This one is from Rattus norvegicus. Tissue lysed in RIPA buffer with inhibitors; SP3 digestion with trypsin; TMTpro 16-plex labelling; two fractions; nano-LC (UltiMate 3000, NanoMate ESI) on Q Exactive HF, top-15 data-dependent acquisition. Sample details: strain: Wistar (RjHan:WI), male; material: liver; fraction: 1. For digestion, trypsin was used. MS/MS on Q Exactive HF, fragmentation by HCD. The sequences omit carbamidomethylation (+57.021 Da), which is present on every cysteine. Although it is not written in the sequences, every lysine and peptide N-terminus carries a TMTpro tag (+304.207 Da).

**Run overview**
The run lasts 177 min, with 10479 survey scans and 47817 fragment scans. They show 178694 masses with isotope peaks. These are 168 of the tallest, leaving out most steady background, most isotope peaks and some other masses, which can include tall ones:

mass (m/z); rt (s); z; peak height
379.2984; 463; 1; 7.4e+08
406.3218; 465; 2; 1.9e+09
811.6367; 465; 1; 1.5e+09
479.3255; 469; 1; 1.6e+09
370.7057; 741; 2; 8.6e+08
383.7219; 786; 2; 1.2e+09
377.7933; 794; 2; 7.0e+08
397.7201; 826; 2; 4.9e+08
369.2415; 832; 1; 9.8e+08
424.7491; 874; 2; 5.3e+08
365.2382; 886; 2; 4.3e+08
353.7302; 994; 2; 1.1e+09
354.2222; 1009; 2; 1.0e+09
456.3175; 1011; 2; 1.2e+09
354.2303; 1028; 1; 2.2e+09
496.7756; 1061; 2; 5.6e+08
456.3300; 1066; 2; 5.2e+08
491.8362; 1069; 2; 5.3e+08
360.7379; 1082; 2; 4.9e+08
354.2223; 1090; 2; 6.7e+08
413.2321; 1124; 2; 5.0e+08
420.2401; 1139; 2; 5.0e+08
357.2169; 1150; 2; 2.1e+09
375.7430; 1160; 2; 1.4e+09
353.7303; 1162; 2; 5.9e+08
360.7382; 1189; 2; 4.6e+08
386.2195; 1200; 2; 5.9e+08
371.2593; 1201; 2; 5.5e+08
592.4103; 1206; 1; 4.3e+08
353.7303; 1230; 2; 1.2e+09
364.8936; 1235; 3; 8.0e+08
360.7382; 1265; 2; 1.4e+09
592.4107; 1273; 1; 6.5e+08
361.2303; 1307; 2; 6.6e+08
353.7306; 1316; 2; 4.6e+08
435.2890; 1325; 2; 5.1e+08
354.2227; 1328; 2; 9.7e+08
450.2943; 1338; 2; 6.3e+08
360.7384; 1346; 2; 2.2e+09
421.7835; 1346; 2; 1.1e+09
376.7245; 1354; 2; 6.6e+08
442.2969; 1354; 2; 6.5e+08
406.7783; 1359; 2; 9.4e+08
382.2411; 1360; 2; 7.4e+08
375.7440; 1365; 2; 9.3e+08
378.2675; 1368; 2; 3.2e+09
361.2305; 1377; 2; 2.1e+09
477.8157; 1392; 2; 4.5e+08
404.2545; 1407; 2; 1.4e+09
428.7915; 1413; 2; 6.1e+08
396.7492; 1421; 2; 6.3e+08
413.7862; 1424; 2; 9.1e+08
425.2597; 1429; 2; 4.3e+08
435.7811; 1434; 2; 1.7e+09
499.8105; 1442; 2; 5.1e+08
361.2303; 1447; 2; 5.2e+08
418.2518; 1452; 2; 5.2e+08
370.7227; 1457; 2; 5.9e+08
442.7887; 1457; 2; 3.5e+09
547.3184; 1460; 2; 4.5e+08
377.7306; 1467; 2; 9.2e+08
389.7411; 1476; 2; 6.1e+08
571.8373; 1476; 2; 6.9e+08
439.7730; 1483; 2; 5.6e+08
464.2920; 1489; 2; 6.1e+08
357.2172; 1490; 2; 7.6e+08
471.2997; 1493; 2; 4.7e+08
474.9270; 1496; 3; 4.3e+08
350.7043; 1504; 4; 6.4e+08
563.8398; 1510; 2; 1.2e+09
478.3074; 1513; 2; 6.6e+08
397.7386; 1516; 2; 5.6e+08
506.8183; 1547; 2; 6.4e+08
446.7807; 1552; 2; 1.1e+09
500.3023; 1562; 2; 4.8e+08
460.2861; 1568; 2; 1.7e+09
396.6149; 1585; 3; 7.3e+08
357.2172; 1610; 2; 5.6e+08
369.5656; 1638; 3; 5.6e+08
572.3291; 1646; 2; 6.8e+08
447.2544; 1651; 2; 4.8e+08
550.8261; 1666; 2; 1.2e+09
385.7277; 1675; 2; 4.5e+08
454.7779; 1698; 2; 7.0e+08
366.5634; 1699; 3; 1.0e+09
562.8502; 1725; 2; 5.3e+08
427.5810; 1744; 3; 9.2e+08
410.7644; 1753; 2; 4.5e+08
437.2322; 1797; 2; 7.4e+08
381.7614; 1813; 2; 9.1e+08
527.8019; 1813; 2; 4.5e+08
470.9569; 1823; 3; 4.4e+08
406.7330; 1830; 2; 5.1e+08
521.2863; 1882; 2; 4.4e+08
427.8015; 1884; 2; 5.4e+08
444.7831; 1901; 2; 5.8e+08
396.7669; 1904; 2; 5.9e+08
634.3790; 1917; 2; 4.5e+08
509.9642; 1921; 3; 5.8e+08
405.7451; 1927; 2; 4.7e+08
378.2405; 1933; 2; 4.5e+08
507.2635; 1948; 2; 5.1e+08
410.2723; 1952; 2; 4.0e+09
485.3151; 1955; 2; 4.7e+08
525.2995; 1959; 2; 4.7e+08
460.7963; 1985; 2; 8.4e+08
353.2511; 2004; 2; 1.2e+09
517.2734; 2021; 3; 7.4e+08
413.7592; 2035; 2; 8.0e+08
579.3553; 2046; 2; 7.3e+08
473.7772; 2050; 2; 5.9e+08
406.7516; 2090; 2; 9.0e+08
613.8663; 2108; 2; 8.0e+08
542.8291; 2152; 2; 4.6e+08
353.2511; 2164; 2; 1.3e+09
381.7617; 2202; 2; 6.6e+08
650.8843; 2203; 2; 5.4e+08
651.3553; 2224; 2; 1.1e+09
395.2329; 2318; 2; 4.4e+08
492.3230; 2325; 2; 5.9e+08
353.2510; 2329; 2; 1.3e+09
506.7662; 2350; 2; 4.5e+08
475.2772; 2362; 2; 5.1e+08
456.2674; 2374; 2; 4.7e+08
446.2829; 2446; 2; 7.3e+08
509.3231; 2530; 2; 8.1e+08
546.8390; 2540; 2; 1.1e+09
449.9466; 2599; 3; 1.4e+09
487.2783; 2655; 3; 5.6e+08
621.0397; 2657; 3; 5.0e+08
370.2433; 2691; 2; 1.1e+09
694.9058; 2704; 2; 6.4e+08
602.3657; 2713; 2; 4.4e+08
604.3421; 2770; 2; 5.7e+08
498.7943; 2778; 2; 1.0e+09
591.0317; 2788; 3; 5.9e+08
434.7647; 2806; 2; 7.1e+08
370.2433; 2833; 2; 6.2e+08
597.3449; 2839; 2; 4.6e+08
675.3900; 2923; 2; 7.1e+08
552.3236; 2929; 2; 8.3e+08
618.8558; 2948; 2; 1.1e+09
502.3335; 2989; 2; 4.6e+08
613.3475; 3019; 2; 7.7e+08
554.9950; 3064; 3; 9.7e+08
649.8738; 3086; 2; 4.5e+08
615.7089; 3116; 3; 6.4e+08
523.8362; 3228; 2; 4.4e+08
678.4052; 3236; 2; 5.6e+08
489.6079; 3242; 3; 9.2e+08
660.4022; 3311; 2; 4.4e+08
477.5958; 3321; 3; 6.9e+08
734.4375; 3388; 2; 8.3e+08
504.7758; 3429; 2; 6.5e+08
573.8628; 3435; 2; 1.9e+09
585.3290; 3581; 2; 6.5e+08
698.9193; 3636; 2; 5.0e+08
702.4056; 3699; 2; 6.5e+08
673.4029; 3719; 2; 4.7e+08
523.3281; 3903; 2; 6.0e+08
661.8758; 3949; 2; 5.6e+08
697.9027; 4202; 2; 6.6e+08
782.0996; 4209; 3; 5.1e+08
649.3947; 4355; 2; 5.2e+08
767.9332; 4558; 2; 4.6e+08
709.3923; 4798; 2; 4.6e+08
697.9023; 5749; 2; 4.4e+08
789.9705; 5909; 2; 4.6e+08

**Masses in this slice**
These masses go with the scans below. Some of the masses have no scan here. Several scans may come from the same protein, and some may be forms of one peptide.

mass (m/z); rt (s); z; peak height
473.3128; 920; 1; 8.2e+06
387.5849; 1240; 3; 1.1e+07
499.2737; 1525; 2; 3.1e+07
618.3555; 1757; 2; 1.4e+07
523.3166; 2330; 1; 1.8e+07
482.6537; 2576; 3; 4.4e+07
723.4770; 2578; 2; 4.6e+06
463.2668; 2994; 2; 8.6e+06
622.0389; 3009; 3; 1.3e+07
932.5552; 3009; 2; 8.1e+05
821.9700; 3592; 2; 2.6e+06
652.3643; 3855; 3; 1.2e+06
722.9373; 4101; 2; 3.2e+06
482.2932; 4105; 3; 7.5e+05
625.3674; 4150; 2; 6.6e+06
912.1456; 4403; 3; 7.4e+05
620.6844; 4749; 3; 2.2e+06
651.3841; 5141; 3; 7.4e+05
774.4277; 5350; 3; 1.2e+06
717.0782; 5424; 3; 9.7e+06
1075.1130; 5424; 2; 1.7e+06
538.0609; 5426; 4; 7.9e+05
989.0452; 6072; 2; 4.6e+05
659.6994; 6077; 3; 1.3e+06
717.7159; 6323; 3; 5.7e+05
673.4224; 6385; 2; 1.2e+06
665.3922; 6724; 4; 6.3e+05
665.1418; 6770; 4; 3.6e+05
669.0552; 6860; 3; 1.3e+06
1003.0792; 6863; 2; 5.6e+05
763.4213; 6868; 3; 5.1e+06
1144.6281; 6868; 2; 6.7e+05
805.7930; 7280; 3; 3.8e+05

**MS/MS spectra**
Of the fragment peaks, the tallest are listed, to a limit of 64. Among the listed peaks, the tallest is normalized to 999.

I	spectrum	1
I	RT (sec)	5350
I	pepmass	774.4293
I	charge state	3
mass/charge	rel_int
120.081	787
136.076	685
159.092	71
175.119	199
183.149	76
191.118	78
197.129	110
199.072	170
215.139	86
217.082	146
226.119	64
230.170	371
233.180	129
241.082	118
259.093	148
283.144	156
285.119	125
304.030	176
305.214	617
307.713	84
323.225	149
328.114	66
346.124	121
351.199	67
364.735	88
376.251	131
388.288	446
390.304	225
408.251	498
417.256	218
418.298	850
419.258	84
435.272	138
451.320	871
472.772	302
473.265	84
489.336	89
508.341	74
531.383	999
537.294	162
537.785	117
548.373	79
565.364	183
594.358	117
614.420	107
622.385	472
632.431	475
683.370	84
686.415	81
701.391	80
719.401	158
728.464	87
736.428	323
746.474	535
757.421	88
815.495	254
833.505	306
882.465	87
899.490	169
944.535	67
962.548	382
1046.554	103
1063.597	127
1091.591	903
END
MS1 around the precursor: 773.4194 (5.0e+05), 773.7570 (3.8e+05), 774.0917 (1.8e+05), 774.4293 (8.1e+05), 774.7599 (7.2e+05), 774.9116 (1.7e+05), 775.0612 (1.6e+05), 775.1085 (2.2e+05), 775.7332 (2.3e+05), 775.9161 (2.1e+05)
Fragment annotation: 120.081 is immonium F; 136.076 is immonium Y; 197.129 is internal IT-H2O; 199.072 is internal SE-H2O; 215.139 is internal IT; 217.082 is internal SE; 241.082 is internal EE-H2O; 259.093 is internal EE; 305.214 is intact tag; 328.114 is internal SEE-H2O; 346.124 is internal SEE; 390.304 is a_1; 418.298 is b_1; 451.320 is y_1; 531.383 is b_2; 565.364 is y_2; 614.420 is b_3-H2O; 622.385 is y_3; 632.431 is b_3; 719.401 is y_4-NH3; 728.464 is b_4-H2O; 736.428 is y_4; 746.474 is b_4; 815.495 is b_5-H2O; 833.505 is b_5; 882.465 is y_5-NH3; 899.490 is y_5; 944.535 is b_6-H2O; 962.548 is b_6; 1046.554 is y_6; 1063.597 is a_7; 1091.591 is b_7
Proposed peptide: LITNSEEIAFYNGNK, probability 0.99
Source protein: ATP-binding cassette sub-family D member 3 (Abcd3, P16970)

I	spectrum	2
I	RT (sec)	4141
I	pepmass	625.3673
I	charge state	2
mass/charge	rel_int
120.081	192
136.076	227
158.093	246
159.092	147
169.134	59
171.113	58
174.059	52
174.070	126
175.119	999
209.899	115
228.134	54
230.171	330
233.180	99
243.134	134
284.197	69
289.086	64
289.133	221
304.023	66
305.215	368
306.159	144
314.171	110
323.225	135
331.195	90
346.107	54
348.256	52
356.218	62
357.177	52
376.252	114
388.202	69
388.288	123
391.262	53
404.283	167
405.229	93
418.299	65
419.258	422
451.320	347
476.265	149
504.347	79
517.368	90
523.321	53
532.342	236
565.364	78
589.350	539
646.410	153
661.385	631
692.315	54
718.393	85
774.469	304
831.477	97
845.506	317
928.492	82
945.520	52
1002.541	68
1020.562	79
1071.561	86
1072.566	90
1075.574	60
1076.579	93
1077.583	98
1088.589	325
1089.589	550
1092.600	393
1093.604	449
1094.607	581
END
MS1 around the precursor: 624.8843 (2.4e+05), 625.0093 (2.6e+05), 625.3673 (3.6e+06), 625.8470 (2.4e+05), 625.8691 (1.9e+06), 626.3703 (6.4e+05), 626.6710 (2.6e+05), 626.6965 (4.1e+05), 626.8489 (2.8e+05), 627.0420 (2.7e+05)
Fragment annotation: 158.093 is y_1-NH3; 171.113 is internal AV; 175.119 is y_1; 243.134 is internal IE; 284.197 is internal LAV; 289.133 is y_2-NH3; 305.215 is intact tag; 306.159 is y_2; 314.171 is internal ELA; 356.218 is internal IEL; 388.202 is y_3-NH3; 391.262 is a_1; 405.229 is y_3; 419.258 is b_1; 476.265 is y_4; 504.347 is a_2; 532.342 is b_2; 589.350 is y_5; 661.385 is b_3; 718.393 is y_6; 774.469 is b_4; 831.477 is y_7; 845.506 is b_5
Proposed peptide: NIELAVMR, probability 0.99
Source protein: Proteasome subunit alpha type-7 (Psma7, P48004)

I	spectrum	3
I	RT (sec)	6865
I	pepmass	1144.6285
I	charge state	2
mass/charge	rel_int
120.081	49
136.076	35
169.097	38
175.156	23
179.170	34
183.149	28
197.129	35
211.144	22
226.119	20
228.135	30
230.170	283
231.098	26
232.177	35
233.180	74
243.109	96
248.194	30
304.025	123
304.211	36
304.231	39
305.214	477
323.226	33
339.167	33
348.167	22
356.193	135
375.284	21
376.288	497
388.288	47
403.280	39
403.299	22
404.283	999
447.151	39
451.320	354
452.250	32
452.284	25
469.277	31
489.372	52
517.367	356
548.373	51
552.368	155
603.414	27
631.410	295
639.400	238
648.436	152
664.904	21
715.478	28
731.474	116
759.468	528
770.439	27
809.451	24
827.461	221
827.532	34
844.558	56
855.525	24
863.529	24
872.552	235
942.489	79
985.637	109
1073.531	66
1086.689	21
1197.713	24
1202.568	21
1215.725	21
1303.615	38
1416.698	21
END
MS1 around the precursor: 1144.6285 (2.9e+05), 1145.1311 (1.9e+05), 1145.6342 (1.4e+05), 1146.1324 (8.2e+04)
Fragment annotation: 228.135 is internal IN; 231.098 is internal TE; 243.109 is internal NQ; 305.214 is intact tag; 356.193 is internal INQ; 376.288 is a_1; 404.283 is b_1; 451.320 is y_1; 469.277 is internal INQI; 489.372 is a_2; 517.367 is b_2; 552.368 is y_2; 603.414 is a_3; 631.410 is b_3; 639.400 is y_3; 731.474 is a_4; 759.468 is b_4; 770.439 is y_4; 809.451 is y_5-H2O; 827.461 is y_5; 844.558 is a_5; 855.525 is b_5-NH3; 872.552 is b_5; 942.489 is y_6; 985.637 is b_6; 1073.531 is y_7; 1086.689 is b_7; 1197.713 is b_8-H2O; 1202.568 is y_8; 1215.725 is b_8; 1303.615 is y_9; 1416.698 is y_10
Proposed peptide: VINQILTEMDGMSTK, probability 0.99
Source protein: Transitional endoplasmic reticulum ATPase (Vcp, P46462)

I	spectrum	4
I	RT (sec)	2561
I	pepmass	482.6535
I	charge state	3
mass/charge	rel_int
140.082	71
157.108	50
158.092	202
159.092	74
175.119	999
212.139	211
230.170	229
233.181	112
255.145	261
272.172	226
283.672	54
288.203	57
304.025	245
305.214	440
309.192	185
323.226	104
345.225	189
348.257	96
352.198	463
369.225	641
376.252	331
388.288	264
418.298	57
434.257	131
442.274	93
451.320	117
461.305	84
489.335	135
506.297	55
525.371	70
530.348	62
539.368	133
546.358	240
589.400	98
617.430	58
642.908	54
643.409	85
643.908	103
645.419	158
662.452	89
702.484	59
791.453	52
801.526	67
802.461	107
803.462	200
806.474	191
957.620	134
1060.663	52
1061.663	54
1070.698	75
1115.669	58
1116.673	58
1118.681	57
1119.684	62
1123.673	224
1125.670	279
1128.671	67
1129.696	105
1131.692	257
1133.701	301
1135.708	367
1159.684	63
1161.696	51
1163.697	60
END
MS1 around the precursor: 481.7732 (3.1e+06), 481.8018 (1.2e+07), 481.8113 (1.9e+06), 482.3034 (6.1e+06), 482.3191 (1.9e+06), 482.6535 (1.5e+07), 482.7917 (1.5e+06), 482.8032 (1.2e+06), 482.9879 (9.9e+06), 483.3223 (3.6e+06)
Fragment annotation: 157.108 is y_1-H2O; 158.092 is y_1-NH3; 175.119 is y_1; 255.145 is y_2-NH3; 272.172 is y_2; 305.214 is intact tag; 348.257 is a_1; 352.198 is y_3-NH3; 369.225 is y_3; 376.252 is b_1; 489.335 is b_2; 539.368 is b_5(2+); 546.358 is b_3; 589.400 is internal GVK; 702.484 is internal IGVK; 801.526 is y_4; 957.620 is y_6; 1070.698 is y_7
Proposed peptide: AIGVKPPR, probability 0.99
Source protein: Transitional endoplasmic reticulum ATPase (Vcp, P46462)

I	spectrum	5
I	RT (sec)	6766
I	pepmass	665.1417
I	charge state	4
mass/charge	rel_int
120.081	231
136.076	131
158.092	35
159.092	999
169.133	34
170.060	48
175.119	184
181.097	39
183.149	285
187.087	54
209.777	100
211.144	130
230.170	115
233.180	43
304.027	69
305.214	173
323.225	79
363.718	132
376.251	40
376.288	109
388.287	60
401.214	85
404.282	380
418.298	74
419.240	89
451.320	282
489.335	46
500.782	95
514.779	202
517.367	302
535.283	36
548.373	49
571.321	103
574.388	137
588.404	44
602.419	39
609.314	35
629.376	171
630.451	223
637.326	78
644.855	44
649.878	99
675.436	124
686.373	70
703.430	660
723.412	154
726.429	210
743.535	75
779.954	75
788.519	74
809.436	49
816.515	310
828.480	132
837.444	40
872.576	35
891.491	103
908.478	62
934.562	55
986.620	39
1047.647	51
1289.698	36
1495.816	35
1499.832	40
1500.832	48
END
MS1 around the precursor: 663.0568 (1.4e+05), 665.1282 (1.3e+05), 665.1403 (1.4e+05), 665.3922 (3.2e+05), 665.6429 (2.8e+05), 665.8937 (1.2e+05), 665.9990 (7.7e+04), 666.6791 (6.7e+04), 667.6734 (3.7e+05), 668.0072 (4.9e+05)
Fragment annotation: 120.081 is immonium F; 158.092 is y_1-NH3; 159.092 is immonium W; 175.119 is y_1; 183.149 is internal PL-CO; 211.144 is internal PL; 305.214 is intact tag; 376.288 is a_1; 401.214 is y_3; 404.282 is b_1; 517.367 is b_2; 574.388 is b_3; 609.314 is internal PLFGGH; 649.878 is y_9(2+); 675.436 is a_4; 703.430 is b_4; 723.412 is y_10(2+); 779.954 is y_11(2+); 788.519 is a_5; 816.515 is b_5; 828.480 is y_12(2+); 934.562 is y_5; 1047.647 is y_6
Proposed peptide: VLGELWPLFGGHLTKPER, probability 0.99
Source protein: ATP-binding cassette sub-family D member 3 (Abcd3, P16970)

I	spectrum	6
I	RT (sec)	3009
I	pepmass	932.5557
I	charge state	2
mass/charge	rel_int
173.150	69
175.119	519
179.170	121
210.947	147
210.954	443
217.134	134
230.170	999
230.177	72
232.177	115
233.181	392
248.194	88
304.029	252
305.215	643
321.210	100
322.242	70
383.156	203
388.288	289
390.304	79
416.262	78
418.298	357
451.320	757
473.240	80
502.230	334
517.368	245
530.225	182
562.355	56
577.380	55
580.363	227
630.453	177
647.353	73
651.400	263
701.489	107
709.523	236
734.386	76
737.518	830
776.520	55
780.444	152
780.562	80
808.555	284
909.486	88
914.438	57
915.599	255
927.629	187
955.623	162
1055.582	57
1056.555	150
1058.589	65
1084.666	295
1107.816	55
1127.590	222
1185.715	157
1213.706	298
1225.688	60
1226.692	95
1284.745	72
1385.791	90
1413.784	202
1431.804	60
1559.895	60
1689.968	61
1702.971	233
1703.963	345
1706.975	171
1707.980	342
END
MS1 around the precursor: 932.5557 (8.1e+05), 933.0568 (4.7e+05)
Fragment annotation: 305.215 is intact tag; 451.320 is y_1; 562.355 is y_2-H2O; 580.363 is y_2; 651.400 is y_3; 709.523 is a_1; 737.518 is b_1; 780.444 is y_4; 780.562 is a_2; 808.555 is b_2; 909.486 is y_5; 927.629 is a_3; 955.623 is b_3; 1056.555 is y_6; 1084.666 is b_4; 1127.590 is y_7; 1185.715 is a_5; 1213.706 is b_5; 1284.745 is b_6; 1385.791 is a_7; 1413.784 is b_7
Proposed peptide: KAFEEAEK, probability 0.99
Source protein: Transitional endoplasmic reticulum ATPase (Vcp, P46462)

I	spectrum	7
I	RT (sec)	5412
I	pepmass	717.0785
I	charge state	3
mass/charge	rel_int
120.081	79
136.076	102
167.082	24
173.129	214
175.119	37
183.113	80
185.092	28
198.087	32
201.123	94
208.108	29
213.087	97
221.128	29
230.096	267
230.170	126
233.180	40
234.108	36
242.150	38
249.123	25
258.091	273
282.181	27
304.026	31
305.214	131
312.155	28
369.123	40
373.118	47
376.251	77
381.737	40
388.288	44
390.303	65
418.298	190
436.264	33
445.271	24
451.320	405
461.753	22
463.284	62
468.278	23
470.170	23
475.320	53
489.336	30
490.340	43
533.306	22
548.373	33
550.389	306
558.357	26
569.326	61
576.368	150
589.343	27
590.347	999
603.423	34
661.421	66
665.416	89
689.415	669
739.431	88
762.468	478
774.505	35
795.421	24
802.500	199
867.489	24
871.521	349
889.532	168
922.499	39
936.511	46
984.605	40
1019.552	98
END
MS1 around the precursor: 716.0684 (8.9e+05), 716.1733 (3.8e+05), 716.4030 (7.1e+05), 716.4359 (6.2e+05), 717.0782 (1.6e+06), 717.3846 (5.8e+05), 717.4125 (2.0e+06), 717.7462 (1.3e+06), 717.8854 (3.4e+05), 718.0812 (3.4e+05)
Fragment annotation: 173.129 is internal IS-CO; 183.113 is internal IS-H2O; 185.092 is internal PD-CO; 201.123 is internal IS; 213.087 is internal PD; 230.096 is internal PC-CO; 242.150 is internal IQ; 258.091 is internal PC; 305.214 is intact tag; 312.155 is internal PDV; 373.118 is internal CPD; 381.737 is y_4(2+); 390.303 is a_1; 418.298 is b_1; 451.320 is y_1; 461.753 is y_5(2+); 470.170 is internal PCPD; 475.320 is b_2; 550.389 is y_2; 590.347 is b_3; 661.421 is a_4; 665.416 is y_3; 689.415 is b_4; 762.468 is y_4; 774.505 is a_5; 802.500 is b_5; 871.521 is b_6-H2O; 889.532 is b_6; 922.499 is y_5; 984.605 is b_7-H2O; 1019.552 is y_6
Proposed peptide: LGDVISIQPCPDVK, probability 0.99
Source protein: Transitional endoplasmic reticulum ATPase (Vcp, P46462)

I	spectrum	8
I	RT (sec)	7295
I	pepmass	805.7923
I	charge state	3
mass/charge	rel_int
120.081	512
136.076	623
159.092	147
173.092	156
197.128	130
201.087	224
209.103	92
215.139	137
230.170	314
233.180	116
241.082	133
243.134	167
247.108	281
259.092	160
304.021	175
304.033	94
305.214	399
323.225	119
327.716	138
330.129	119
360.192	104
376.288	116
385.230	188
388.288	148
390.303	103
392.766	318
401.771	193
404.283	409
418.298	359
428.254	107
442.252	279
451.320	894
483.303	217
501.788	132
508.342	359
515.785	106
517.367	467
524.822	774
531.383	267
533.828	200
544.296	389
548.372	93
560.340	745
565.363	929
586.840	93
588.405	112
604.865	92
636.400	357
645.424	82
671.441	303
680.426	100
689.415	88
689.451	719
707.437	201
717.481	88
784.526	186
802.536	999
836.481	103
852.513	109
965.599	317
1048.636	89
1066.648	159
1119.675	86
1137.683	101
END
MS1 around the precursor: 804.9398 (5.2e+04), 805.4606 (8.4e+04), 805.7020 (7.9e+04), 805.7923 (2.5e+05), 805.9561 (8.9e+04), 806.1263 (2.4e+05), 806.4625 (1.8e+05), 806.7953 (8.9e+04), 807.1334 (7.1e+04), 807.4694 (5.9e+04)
Fragment annotation: 136.076 is immonium Y; 173.092 is internal TA; 197.128 is internal TI-H2O; 201.087 is internal AE; 215.139 is internal TI; 241.082 is internal EE-H2O; 243.134 is internal EI; 259.092 is internal EE; 305.214 is intact tag; 330.129 is internal AEE; 390.303 is a_1; 418.298 is b_1; 451.320 is y_1; 508.342 is y_2; 531.383 is b_2; 565.363 is y_3; 588.405 is b_3; 636.400 is y_4; 671.441 is b_4-H2O; 689.451 is b_4; 707.437 is y_5; 784.526 is b_5-H2O; 802.536 is b_5; 836.481 is y_6; 965.599 is b_6; 1048.636 is b_7-H2O; 1066.648 is b_7; 1119.675 is b_8-H2O; 1137.683 is b_8
Proposed peptide: LLGTIYTAAEEIEAAGGK, probability 0.99
Source protein: Hydroxysteroid dehydrogenase-like protein 2 (Hsdl2, Q4V8F9)

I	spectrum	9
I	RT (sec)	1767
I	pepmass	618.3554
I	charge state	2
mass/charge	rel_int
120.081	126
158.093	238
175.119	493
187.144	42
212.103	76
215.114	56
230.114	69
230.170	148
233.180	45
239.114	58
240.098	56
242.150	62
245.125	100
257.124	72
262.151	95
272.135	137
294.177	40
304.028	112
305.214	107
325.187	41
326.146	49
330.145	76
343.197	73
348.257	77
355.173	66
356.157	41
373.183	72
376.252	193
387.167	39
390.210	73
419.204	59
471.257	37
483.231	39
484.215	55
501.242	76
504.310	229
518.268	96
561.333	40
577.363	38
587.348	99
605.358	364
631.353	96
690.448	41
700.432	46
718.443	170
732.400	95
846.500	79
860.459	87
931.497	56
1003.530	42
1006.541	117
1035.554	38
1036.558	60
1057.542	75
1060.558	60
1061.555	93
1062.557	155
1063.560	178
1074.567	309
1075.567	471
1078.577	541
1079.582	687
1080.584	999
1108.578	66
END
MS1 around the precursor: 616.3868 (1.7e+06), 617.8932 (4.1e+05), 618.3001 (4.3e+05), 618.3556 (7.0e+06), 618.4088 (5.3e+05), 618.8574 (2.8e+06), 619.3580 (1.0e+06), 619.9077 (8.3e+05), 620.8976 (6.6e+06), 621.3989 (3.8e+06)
Fragment annotation: 158.093 is y_1-NH3; 175.119 is y_1; 245.125 is y_2-NH3; 262.151 is y_2; 305.214 is intact tag; 325.187 is internal QTL-H2O; 343.197 is internal QTL; 348.257 is a_1; 373.183 is y_3-NH3; 376.252 is b_1; 390.210 is y_3; 471.257 is internal QTLQ; 501.242 is y_4-NH3; 504.310 is b_2; 518.268 is y_4; 577.363 is a_3; 587.348 is b_3-H2O; 605.358 is b_3; 631.353 is y_5; 690.448 is a_4; 700.432 is b_4-H2O; 718.443 is b_4; 732.400 is y_6; 846.500 is b_5; 860.459 is y_7
Proposed peptide: AQTLQQSR, probability 0.99
Source protein: Transitional endoplasmic reticulum ATPase (Vcp, P46462)

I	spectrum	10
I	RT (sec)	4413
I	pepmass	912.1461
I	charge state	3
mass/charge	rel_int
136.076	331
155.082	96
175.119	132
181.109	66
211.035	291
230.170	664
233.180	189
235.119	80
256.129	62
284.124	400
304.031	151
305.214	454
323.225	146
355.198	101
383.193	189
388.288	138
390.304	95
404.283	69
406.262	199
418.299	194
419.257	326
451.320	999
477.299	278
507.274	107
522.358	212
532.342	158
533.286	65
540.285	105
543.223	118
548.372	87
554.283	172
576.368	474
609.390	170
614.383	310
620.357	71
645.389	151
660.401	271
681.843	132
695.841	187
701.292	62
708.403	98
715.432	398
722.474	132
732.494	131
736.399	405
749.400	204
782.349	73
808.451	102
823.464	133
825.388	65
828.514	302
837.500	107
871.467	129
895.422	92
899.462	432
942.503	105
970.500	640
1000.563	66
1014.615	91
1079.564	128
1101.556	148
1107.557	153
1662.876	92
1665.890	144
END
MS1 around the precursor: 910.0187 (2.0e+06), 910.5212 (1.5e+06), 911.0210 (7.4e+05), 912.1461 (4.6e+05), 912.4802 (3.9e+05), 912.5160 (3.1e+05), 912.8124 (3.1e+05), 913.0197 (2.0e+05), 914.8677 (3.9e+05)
Fragment annotation: 136.076 is immonium Y; 155.082 is internal PG; 235.119 is internal HP; 284.124 is internal PGE; 305.214 is intact tag; 383.193 is internal PGEV; 406.262 is b_1; 451.320 is y_1; 477.299 is b_2; 543.223 is internal PGEVC; 548.372 is a_3; 554.283 is b_7(2+); 576.368 is b_3; 614.383 is y_2; 695.841 is b_10(2+); 708.403 is a_4; 715.432 is y_3; 736.399 is b_4; 825.388 is b_12(2+); 828.514 is y_4; 871.467 is a_5; 895.422 is b_14-H2O(2+); 899.462 is b_5; 942.503 is a_6; 970.500 is b_6; 1014.615 is y_6; 1079.564 is a_7; 1107.557 is b_7
Proposed peptide: TAVCYAHPGEVCASVLTYK, probability 0.99
Source protein: Urinary protein 4 (LOC100360095, D3ZIF6)

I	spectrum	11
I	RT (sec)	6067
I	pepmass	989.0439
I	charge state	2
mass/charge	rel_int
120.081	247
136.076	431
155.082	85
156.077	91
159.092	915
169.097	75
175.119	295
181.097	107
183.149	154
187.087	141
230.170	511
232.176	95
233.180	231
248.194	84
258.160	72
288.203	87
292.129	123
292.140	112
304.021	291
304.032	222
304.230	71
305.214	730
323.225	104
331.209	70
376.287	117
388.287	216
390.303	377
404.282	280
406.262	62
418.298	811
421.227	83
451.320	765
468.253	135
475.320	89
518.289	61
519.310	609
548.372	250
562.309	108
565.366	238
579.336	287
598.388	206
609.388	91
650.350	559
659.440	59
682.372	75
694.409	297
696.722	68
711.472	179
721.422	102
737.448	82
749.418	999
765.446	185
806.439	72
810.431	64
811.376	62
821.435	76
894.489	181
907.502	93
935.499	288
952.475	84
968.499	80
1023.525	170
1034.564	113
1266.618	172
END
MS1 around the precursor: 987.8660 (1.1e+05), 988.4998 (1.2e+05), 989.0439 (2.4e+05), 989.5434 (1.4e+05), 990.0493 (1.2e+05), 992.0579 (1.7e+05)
Fragment annotation: 120.081 is immonium F; 305.214 is intact tag; 390.303 is a_1; 418.298 is b_1; 451.320 is y_1; 565.366 is b_2; 598.388 is y_2; 694.409 is b_3; 711.472 is y_3; 737.448 is a_4; 765.446 is b_4; 894.489 is b_5; 1023.525 is b_6; 1266.618 is b_8
Proposed peptide: LFEAEEQDLFK, probability 0.99
Source protein: EH domain-containing protein 1 (Ehd1, Q641Z6) (or a close relative)

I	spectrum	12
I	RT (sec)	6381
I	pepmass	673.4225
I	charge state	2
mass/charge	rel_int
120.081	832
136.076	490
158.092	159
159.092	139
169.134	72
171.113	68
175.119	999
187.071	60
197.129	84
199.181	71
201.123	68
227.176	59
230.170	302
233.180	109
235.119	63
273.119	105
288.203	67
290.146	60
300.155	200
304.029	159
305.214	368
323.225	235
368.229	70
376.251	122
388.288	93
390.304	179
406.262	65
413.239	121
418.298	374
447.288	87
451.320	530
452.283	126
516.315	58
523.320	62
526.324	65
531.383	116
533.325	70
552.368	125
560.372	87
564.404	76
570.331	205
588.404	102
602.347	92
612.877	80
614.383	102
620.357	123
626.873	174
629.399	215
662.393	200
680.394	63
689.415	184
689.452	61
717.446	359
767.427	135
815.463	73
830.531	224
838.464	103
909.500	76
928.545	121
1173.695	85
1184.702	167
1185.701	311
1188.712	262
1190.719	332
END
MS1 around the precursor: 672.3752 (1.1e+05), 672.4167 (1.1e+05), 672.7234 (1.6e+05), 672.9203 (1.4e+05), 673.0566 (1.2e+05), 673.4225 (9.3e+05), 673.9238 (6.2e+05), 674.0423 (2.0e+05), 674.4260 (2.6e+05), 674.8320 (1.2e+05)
Fragment annotation: 158.092 is y_1-NH3; 175.119 is y_1; 273.119 is y_2-NH3; 290.146 is y_2; 300.155 is internal LGE; 305.214 is intact tag; 390.304 is a_1; 413.239 is internal LGEL; 418.298 is b_1; 516.315 is y_4; 531.383 is b_2; 588.404 is b_3; 629.399 is y_5; 689.452 is a_4; 717.446 is b_4; 815.463 is y_7; 830.531 is b_5; 928.545 is y_8
Proposed peptide: LLGELLLDR, probability 0.50; LLGELILDR, probability 0.50
Source protein: Calcium binding protein 39 (Cab39, A0A0G2JZH0)

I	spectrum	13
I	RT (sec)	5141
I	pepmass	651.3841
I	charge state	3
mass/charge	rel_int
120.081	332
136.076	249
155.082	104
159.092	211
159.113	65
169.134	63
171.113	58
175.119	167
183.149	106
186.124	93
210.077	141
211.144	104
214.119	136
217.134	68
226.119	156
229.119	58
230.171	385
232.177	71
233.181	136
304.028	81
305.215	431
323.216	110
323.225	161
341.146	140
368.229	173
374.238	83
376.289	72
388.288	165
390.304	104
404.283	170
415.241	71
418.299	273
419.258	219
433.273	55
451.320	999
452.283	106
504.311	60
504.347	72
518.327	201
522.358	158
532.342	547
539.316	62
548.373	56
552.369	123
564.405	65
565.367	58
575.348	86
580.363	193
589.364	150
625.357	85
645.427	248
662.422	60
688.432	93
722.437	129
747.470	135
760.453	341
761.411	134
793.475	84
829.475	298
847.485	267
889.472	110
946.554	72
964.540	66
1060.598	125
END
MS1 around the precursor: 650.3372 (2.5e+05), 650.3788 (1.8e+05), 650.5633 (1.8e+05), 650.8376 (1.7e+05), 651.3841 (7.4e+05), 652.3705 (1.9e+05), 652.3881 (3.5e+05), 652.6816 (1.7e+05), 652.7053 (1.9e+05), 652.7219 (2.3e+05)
Fragment annotation: 214.119 is internal AAA; 305.215 is intact tag; 419.258 is b_1; 451.320 is y_1; 504.347 is a_2; 532.342 is b_2; 580.363 is y_2; 645.427 is b_3; 722.437 is y_4; 760.453 is b_4; 793.475 is y_5; 829.475 is b_5-H2O; 847.485 is b_5; 946.554 is b_6; 1060.598 is b_7
Proposed peptide: NILDSVNVAAAEK, probability 0.99
Source protein: Mitofusin-1 (Mfn1, Q8R4Z9)

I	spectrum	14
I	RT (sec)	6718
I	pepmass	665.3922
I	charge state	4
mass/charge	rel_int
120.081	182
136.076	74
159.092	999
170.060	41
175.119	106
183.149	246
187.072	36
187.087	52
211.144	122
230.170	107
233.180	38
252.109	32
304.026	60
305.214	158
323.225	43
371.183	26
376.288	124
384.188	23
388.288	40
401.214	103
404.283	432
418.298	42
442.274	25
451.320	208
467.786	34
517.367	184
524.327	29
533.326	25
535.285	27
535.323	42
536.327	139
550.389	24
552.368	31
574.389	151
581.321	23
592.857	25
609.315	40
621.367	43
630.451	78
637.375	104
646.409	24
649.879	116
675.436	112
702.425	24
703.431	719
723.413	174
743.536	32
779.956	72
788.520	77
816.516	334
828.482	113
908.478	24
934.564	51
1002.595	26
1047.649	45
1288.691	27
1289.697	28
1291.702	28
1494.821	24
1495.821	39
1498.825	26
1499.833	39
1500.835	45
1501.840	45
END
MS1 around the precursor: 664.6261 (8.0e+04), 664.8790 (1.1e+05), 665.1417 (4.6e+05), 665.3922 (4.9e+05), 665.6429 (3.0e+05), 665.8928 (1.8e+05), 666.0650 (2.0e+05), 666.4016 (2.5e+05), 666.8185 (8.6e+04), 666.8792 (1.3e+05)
Fragment annotation: 120.081 is immonium F; 159.092 is immonium W; 175.119 is y_1; 183.149 is internal PL-CO; 187.072 is internal GE; 211.144 is internal PL; 252.109 is internal GGH; 305.214 is intact tag; 376.288 is a_1; 384.188 is y_3-NH3; 401.214 is y_3; 404.283 is b_1; 467.786 is y_5(2+); 517.367 is b_2; 524.327 is y_6(2+); 574.389 is b_3; 592.857 is y_7(2+); 609.315 is internal PLFGGH; 621.367 is y_8(2+); 649.879 is y_9(2+); 675.436 is a_4; 703.431 is b_4; 723.413 is y_10(2+); 779.956 is y_11(2+); 788.520 is a_5; 816.516 is b_5; 828.482 is y_12(2+); 934.564 is y_5; 1002.595 is b_6; 1047.649 is y_6
Proposed peptide: VLGELWPLFGGHLTKPER via the M+1 peak, probability 0.99
Source protein: ATP-binding cassette sub-family D member 3 (Abcd3, P16970)

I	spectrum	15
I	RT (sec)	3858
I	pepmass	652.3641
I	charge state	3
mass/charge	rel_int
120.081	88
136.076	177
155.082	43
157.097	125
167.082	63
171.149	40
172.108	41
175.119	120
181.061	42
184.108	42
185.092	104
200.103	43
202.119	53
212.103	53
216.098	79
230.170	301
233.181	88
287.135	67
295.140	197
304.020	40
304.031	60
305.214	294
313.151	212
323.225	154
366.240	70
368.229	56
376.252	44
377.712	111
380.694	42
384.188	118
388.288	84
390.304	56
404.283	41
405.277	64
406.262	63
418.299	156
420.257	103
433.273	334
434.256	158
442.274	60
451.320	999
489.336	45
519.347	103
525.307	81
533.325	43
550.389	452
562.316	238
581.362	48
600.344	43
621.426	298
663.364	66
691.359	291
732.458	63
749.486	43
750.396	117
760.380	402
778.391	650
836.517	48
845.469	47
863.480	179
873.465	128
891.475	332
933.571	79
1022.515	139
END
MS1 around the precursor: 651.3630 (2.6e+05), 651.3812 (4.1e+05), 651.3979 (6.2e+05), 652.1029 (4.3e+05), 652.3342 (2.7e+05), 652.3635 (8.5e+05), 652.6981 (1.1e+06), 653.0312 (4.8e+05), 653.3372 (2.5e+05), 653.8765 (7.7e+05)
Fragment annotation: 157.097 is internal PS-CO; 167.082 is internal PS-H2O; 172.108 is internal QA-CO; 185.092 is internal PS; 200.103 is internal QA; 216.098 is internal SQ; 287.135 is internal SQA; 295.140 is internal PSQ-H2O; 305.214 is intact tag; 313.151 is internal PSQ; 384.188 is internal PSQA; 405.277 is a_1; 433.273 is b_1; 451.320 is y_1; 550.389 is y_2; 562.316 is b_2; 621.426 is y_3; 663.364 is a_3; 691.359 is b_3; 732.458 is y_4-NH3; 749.486 is y_4; 750.396 is a_4; 760.380 is b_4-H2O; 778.391 is b_4; 836.517 is y_5; 863.480 is a_5; 873.465 is b_5-H2O; 891.475 is b_5; 933.571 is y_6; 1022.515 is b_6
Proposed peptide: QEESLMPSQAVK, probability 0.99
Source protein: EH domain-containing protein 1 (Ehd1, Q641Z6)

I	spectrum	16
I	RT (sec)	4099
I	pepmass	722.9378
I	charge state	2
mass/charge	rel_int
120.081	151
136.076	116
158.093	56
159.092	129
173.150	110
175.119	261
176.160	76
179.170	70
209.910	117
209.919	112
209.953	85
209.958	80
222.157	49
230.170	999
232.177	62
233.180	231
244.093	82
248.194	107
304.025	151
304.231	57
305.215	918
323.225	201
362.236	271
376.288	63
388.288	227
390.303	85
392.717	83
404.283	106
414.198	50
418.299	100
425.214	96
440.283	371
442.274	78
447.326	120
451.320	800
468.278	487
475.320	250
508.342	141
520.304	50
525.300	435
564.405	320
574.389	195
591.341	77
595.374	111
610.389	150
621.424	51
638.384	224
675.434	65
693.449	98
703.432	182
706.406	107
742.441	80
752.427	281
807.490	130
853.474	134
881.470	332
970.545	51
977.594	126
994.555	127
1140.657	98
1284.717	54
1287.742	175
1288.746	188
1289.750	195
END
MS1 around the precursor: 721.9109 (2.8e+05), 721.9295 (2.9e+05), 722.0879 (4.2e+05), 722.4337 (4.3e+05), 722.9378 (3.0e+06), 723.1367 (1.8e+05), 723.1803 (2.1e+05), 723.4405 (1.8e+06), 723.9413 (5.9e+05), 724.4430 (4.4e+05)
Fragment annotation: 136.076 is immonium Y; 305.215 is intact tag; 414.198 is internal GLNE; 440.283 is a_1; 451.320 is y_1; 468.278 is b_1; 525.300 is b_2; 564.405 is y_2; 610.389 is a_3; 638.384 is b_3; 675.434 is y_3-H2O; 693.449 is y_3; 752.427 is b_4; 807.490 is y_4; 853.474 is a_5; 881.470 is b_5; 977.594 is y_6; 994.555 is b_6
Proposed peptide: YGLNELK, probability 0.99
Source protein: ATP-binding cassette sub-family D member 3 (Abcd3, P16970)

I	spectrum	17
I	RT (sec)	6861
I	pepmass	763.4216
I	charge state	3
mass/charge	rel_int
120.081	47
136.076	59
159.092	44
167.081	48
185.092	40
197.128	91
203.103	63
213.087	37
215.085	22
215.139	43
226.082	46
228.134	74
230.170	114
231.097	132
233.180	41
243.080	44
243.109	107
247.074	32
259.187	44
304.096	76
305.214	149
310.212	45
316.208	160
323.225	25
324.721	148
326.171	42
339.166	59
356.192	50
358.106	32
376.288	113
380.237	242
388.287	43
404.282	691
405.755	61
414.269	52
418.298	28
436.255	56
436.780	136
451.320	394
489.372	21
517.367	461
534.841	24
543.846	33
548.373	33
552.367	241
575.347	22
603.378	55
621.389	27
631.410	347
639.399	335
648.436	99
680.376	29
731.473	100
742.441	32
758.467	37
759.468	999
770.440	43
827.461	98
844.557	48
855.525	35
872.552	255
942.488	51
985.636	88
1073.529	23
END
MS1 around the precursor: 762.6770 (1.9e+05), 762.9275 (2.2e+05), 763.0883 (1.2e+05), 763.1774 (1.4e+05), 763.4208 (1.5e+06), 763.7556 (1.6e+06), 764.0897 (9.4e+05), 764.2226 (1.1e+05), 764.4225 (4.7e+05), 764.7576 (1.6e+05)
The same neutral mass as scan 3, in a different charge state and at about the same time. Recurring here: that scan's b_6, y_1, y_2, y_3, y_4, y_5, y_6 and y_7.
Fragment annotation: 197.128 is internal LT-H2O; 203.103 is internal TE-CO; 213.087 is internal TE-H2O; 215.139 is internal LT; 228.134 is internal IN; 231.097 is internal TE; 243.109 is internal NQ; 247.074 is internal MD; 304.096 is internal MDG; 305.214 is intact tag; 356.192 is internal INQ; 376.288 is a_1; 404.282 is b_1; 451.320 is y_1; 489.372 is a_2; 517.367 is b_2; 552.367 is y_2; 621.389 is y_3-H2O; 631.410 is b_3; 639.399 is y_3; 731.473 is a_4; 742.441 is b_4-NH3; 759.468 is b_4; 770.440 is y_4; 827.461 is y_5; 844.557 is a_5; 855.525 is b_5-NH3; 872.552 is b_5; 942.488 is y_6; 985.636 is b_6; 1073.529 is y_7
Proposed peptide: VINQILTEMDGMSTK, probability 0.99
Source protein: Transitional endoplasmic reticulum ATPase (Vcp, P46462)

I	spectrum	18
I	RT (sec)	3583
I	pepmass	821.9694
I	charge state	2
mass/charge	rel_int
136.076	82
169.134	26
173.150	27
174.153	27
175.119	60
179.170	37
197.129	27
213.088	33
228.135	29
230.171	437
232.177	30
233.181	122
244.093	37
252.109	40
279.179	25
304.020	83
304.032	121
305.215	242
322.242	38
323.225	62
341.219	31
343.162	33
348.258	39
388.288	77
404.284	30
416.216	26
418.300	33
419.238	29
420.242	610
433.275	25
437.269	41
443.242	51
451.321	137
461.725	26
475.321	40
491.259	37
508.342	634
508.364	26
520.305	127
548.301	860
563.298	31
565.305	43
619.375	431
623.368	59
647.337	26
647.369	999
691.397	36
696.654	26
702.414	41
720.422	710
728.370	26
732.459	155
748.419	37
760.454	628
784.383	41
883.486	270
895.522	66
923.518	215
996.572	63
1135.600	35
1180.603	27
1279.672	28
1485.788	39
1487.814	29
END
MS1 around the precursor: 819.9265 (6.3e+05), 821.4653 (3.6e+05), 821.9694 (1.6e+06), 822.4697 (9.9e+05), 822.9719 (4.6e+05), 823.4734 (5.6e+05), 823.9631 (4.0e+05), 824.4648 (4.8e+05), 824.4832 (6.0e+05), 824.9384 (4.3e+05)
Fragment annotation: 136.076 is immonium Y; 213.088 is internal PD; 228.135 is internal QV; 305.215 is intact tag; 341.219 is internal QVI; 420.242 is b_1; 451.321 is y_1; 508.342 is y_2; 520.305 is a_2; 548.301 is b_2; 619.375 is a_3; 623.368 is y_3; 647.369 is b_3; 702.414 is y_4-H2O; 720.422 is y_4; 732.459 is a_4; 760.454 is b_4; 883.486 is y_5; 895.522 is a_5; 923.518 is b_5; 996.572 is y_6; 1135.600 is b_7
Proposed peptide: DQVIYPDGK, probability 0.99
Source protein: ATP-binding cassette sub-family D member 3 (Abcd3, P16970)

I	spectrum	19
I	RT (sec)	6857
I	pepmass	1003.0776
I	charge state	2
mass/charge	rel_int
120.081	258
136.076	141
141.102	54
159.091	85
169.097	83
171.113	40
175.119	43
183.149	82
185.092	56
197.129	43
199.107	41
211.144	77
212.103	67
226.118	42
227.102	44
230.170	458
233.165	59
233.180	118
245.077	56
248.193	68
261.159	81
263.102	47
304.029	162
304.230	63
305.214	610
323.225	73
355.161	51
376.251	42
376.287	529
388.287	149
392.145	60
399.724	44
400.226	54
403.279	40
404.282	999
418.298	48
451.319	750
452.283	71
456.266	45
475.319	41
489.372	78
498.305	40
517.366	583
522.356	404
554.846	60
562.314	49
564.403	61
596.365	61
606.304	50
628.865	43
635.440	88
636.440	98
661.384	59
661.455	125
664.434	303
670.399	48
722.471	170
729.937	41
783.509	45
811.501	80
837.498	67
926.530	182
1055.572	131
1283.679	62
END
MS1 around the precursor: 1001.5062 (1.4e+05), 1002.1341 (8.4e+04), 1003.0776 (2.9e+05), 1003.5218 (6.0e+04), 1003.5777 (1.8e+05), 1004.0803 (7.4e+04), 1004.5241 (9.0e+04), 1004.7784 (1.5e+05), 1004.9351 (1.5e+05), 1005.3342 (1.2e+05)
Fragment annotation: 120.081 is immonium F; 233.165 is internal LF-CO; 245.077 is internal DE; 261.159 is internal LF; 263.102 is internal FD; 305.214 is intact tag; 376.287 is a_1; 392.145 is internal FDE; 404.282 is b_1; 451.319 is y_1; 489.372 is a_2; 517.366 is b_2; 522.356 is y_2; 635.440 is y_3; 636.440 is a_3; 664.434 is b_3; 722.471 is y_4; 783.509 is a_4; 811.501 is b_4; 837.498 is y_5; 926.530 is b_5; 1055.572 is b_6; 1283.679 is b_8
Proposed peptide: VLFFDELDSIAK, probability 0.99
Source protein: Transitional endoplasmic reticulum ATPase (Vcp, P46462)

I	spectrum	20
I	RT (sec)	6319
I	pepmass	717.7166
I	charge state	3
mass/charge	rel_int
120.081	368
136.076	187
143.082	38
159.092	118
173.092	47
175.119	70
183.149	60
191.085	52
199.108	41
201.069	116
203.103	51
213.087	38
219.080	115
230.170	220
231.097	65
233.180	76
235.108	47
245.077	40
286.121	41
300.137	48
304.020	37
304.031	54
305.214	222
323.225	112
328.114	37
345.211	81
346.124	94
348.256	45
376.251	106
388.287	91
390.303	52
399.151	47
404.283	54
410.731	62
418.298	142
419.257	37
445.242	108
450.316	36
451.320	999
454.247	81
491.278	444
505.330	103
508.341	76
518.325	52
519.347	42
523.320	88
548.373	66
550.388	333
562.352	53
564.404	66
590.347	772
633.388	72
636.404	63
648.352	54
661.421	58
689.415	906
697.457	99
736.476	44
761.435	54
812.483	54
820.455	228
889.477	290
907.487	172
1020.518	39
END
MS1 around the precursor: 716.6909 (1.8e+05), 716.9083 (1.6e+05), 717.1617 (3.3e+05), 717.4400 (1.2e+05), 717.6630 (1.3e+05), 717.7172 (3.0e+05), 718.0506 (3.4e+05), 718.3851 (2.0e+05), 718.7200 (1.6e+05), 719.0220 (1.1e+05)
Fragment annotation: 120.081 is immonium F; 173.092 is internal AT; 191.085 is internal MS-CO; 201.069 is internal MS-H2O; 203.103 is internal TE-CO; 213.087 is internal TE-H2O; 219.080 is internal MS; 231.097 is internal TE; 245.077 is internal ED; 305.214 is intact tag; 328.114 is internal TED-H2O; 346.124 is internal TED; 348.256 is a_1; 376.251 is b_1; 451.320 is y_1; 491.278 is b_2; 550.388 is y_2; 562.352 is a_3; 590.347 is b_3; 661.421 is a_4; 689.415 is b_4; 697.457 is y_3; 812.483 is y_4; 820.455 is b_5; 889.477 is b_6-H2O; 907.487 is b_6; 1020.518 is b_7-H2O
Proposed peptide: ADVVMSMATEDFVK, probability 0.99
Source protein: Hydroxysteroid dehydrogenase-like protein 2 (Hsdl2, Q4V8F9)

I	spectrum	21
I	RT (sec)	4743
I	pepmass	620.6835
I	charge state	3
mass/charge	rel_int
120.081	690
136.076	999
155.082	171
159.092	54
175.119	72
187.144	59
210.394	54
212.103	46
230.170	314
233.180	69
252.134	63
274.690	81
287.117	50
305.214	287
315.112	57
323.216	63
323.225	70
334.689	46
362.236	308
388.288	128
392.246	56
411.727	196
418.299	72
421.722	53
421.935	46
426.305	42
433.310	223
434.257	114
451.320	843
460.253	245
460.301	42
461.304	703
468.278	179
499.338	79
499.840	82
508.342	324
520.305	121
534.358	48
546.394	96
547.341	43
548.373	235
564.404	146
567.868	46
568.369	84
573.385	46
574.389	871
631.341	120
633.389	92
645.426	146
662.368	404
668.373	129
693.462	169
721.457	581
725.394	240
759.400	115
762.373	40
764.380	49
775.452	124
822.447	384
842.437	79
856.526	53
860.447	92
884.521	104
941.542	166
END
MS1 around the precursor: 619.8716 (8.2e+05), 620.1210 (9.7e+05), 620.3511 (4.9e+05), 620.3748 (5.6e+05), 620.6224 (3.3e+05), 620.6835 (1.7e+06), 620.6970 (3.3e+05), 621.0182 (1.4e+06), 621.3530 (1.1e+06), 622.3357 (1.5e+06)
Fragment annotation: 120.081 is immonium F; 136.076 is immonium Y; 155.082 is internal GP; 252.134 is internal GPP; 305.214 is intact tag; 315.112 is internal PGC; 334.689 is y_3(2+); 362.236 is b_1; 411.727 is y_5(2+); 433.310 is a_2; 451.320 is y_1; 460.253 is y_6(2+); 461.304 is b_2; 508.342 is y_2; 546.394 is a_3; 574.389 is b_3; 668.373 is y_3; 693.462 is a_4; 721.457 is b_4; 725.394 is y_4; 822.447 is y_5; 856.526 is a_5; 884.521 is b_5; 941.542 is b_6
Proposed peptide: GVLFYGPPGCGK, probability 0.99
Source protein: Transitional endoplasmic reticulum ATPase (Vcp, P46462)

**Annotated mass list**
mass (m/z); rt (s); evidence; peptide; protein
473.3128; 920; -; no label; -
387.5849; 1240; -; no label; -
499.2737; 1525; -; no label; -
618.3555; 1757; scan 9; AQTLQQSR; Vcp
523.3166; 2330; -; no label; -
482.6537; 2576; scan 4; AIGVKPPR; Vcp
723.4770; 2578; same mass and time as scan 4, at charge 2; AIGVKPPR; Vcp
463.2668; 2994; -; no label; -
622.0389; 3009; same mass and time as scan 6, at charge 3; KAFEEAEK; Vcp
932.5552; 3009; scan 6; KAFEEAEK; Vcp
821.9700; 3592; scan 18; DQVIYPDGK; Abcd3
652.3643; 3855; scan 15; QEESLMPSQAVK; Ehd1
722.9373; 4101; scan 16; YGLNELK; Abcd3
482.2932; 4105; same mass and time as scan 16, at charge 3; YGLNELK; Abcd3
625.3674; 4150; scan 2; NIELAVMR; Psma7
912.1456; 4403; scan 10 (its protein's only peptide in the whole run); TAVCYAHPGEVCASVLTYK; Urinary protein 4 (D3ZIF6) (rests on one peptide)
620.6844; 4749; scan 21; GVLFYGPPGCGK; Vcp
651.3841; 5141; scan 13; NILDSVNVAAAEK; Mfn1
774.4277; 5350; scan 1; LITNSEEIAFYNGNK; Abcd3
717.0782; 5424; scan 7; LGDVISIQPCPDVK; Vcp
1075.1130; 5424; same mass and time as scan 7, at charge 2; LGDVISIQPCPDVK; Vcp
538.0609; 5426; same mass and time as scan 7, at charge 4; LGDVISIQPCPDVK; Vcp
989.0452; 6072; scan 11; LFEAEEQDLFK; Ehd1 (or a close relative)
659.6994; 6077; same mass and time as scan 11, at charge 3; LFEAEEQDLFK; Ehd1 (or a close relative)
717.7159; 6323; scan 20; ADVVMSMATEDFVK; Hsdl2
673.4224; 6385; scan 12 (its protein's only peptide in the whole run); LLGELLLDR (I or L uncertain); Cab39 (rests on one peptide)
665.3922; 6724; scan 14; VLGELWPLFGGHLTKPER via the M+1 peak; Abcd3
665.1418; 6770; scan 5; VLGELWPLFGGHLTKPER; Abcd3
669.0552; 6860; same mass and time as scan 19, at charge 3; VLFFDELDSIAK; Vcp
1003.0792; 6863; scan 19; VLFFDELDSIAK; Vcp
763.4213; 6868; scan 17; VINQILTEMDGMSTK; Vcp
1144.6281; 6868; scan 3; VINQILTEMDGMSTK; Vcp
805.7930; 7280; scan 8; LLGTIYTAAEEIEAAGGK; Hsdl2

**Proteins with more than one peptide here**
- Scans 1, 5, 14, 16 and 18: 4 peptides of ATP-binding cassette sub-family D member 3 (Abcd3, P16970). These scans cover residues 145-151, 272-286, 485-502 and 521-529 of its 659 residues.
- Scans 3, 4, 6, 7, 9, 17, 19 and 21: 7 peptides of Transitional endoplasmic reticulum ATPase (Vcp, P46462). These scans cover residues 96-109, 232-239, 288-295, 513-524, 573-584, 600-614 and 759-766 of its 806 residues.
- Scans 8 and 20: 2 peptides of Hydroxysteroid dehydrogenase-like protein 2 (Hsdl2, Q4V8F9). These scans cover residues 50-67 and 471-484 of its 524 residues.
- Scans 11 and 15: 2 peptides of EH domain-containing protein 1 (Ehd1, Q641Z6). These scans cover residues 270-280 and 399-410 of its 534 residues. 1 of the peptides could also come from a close relative.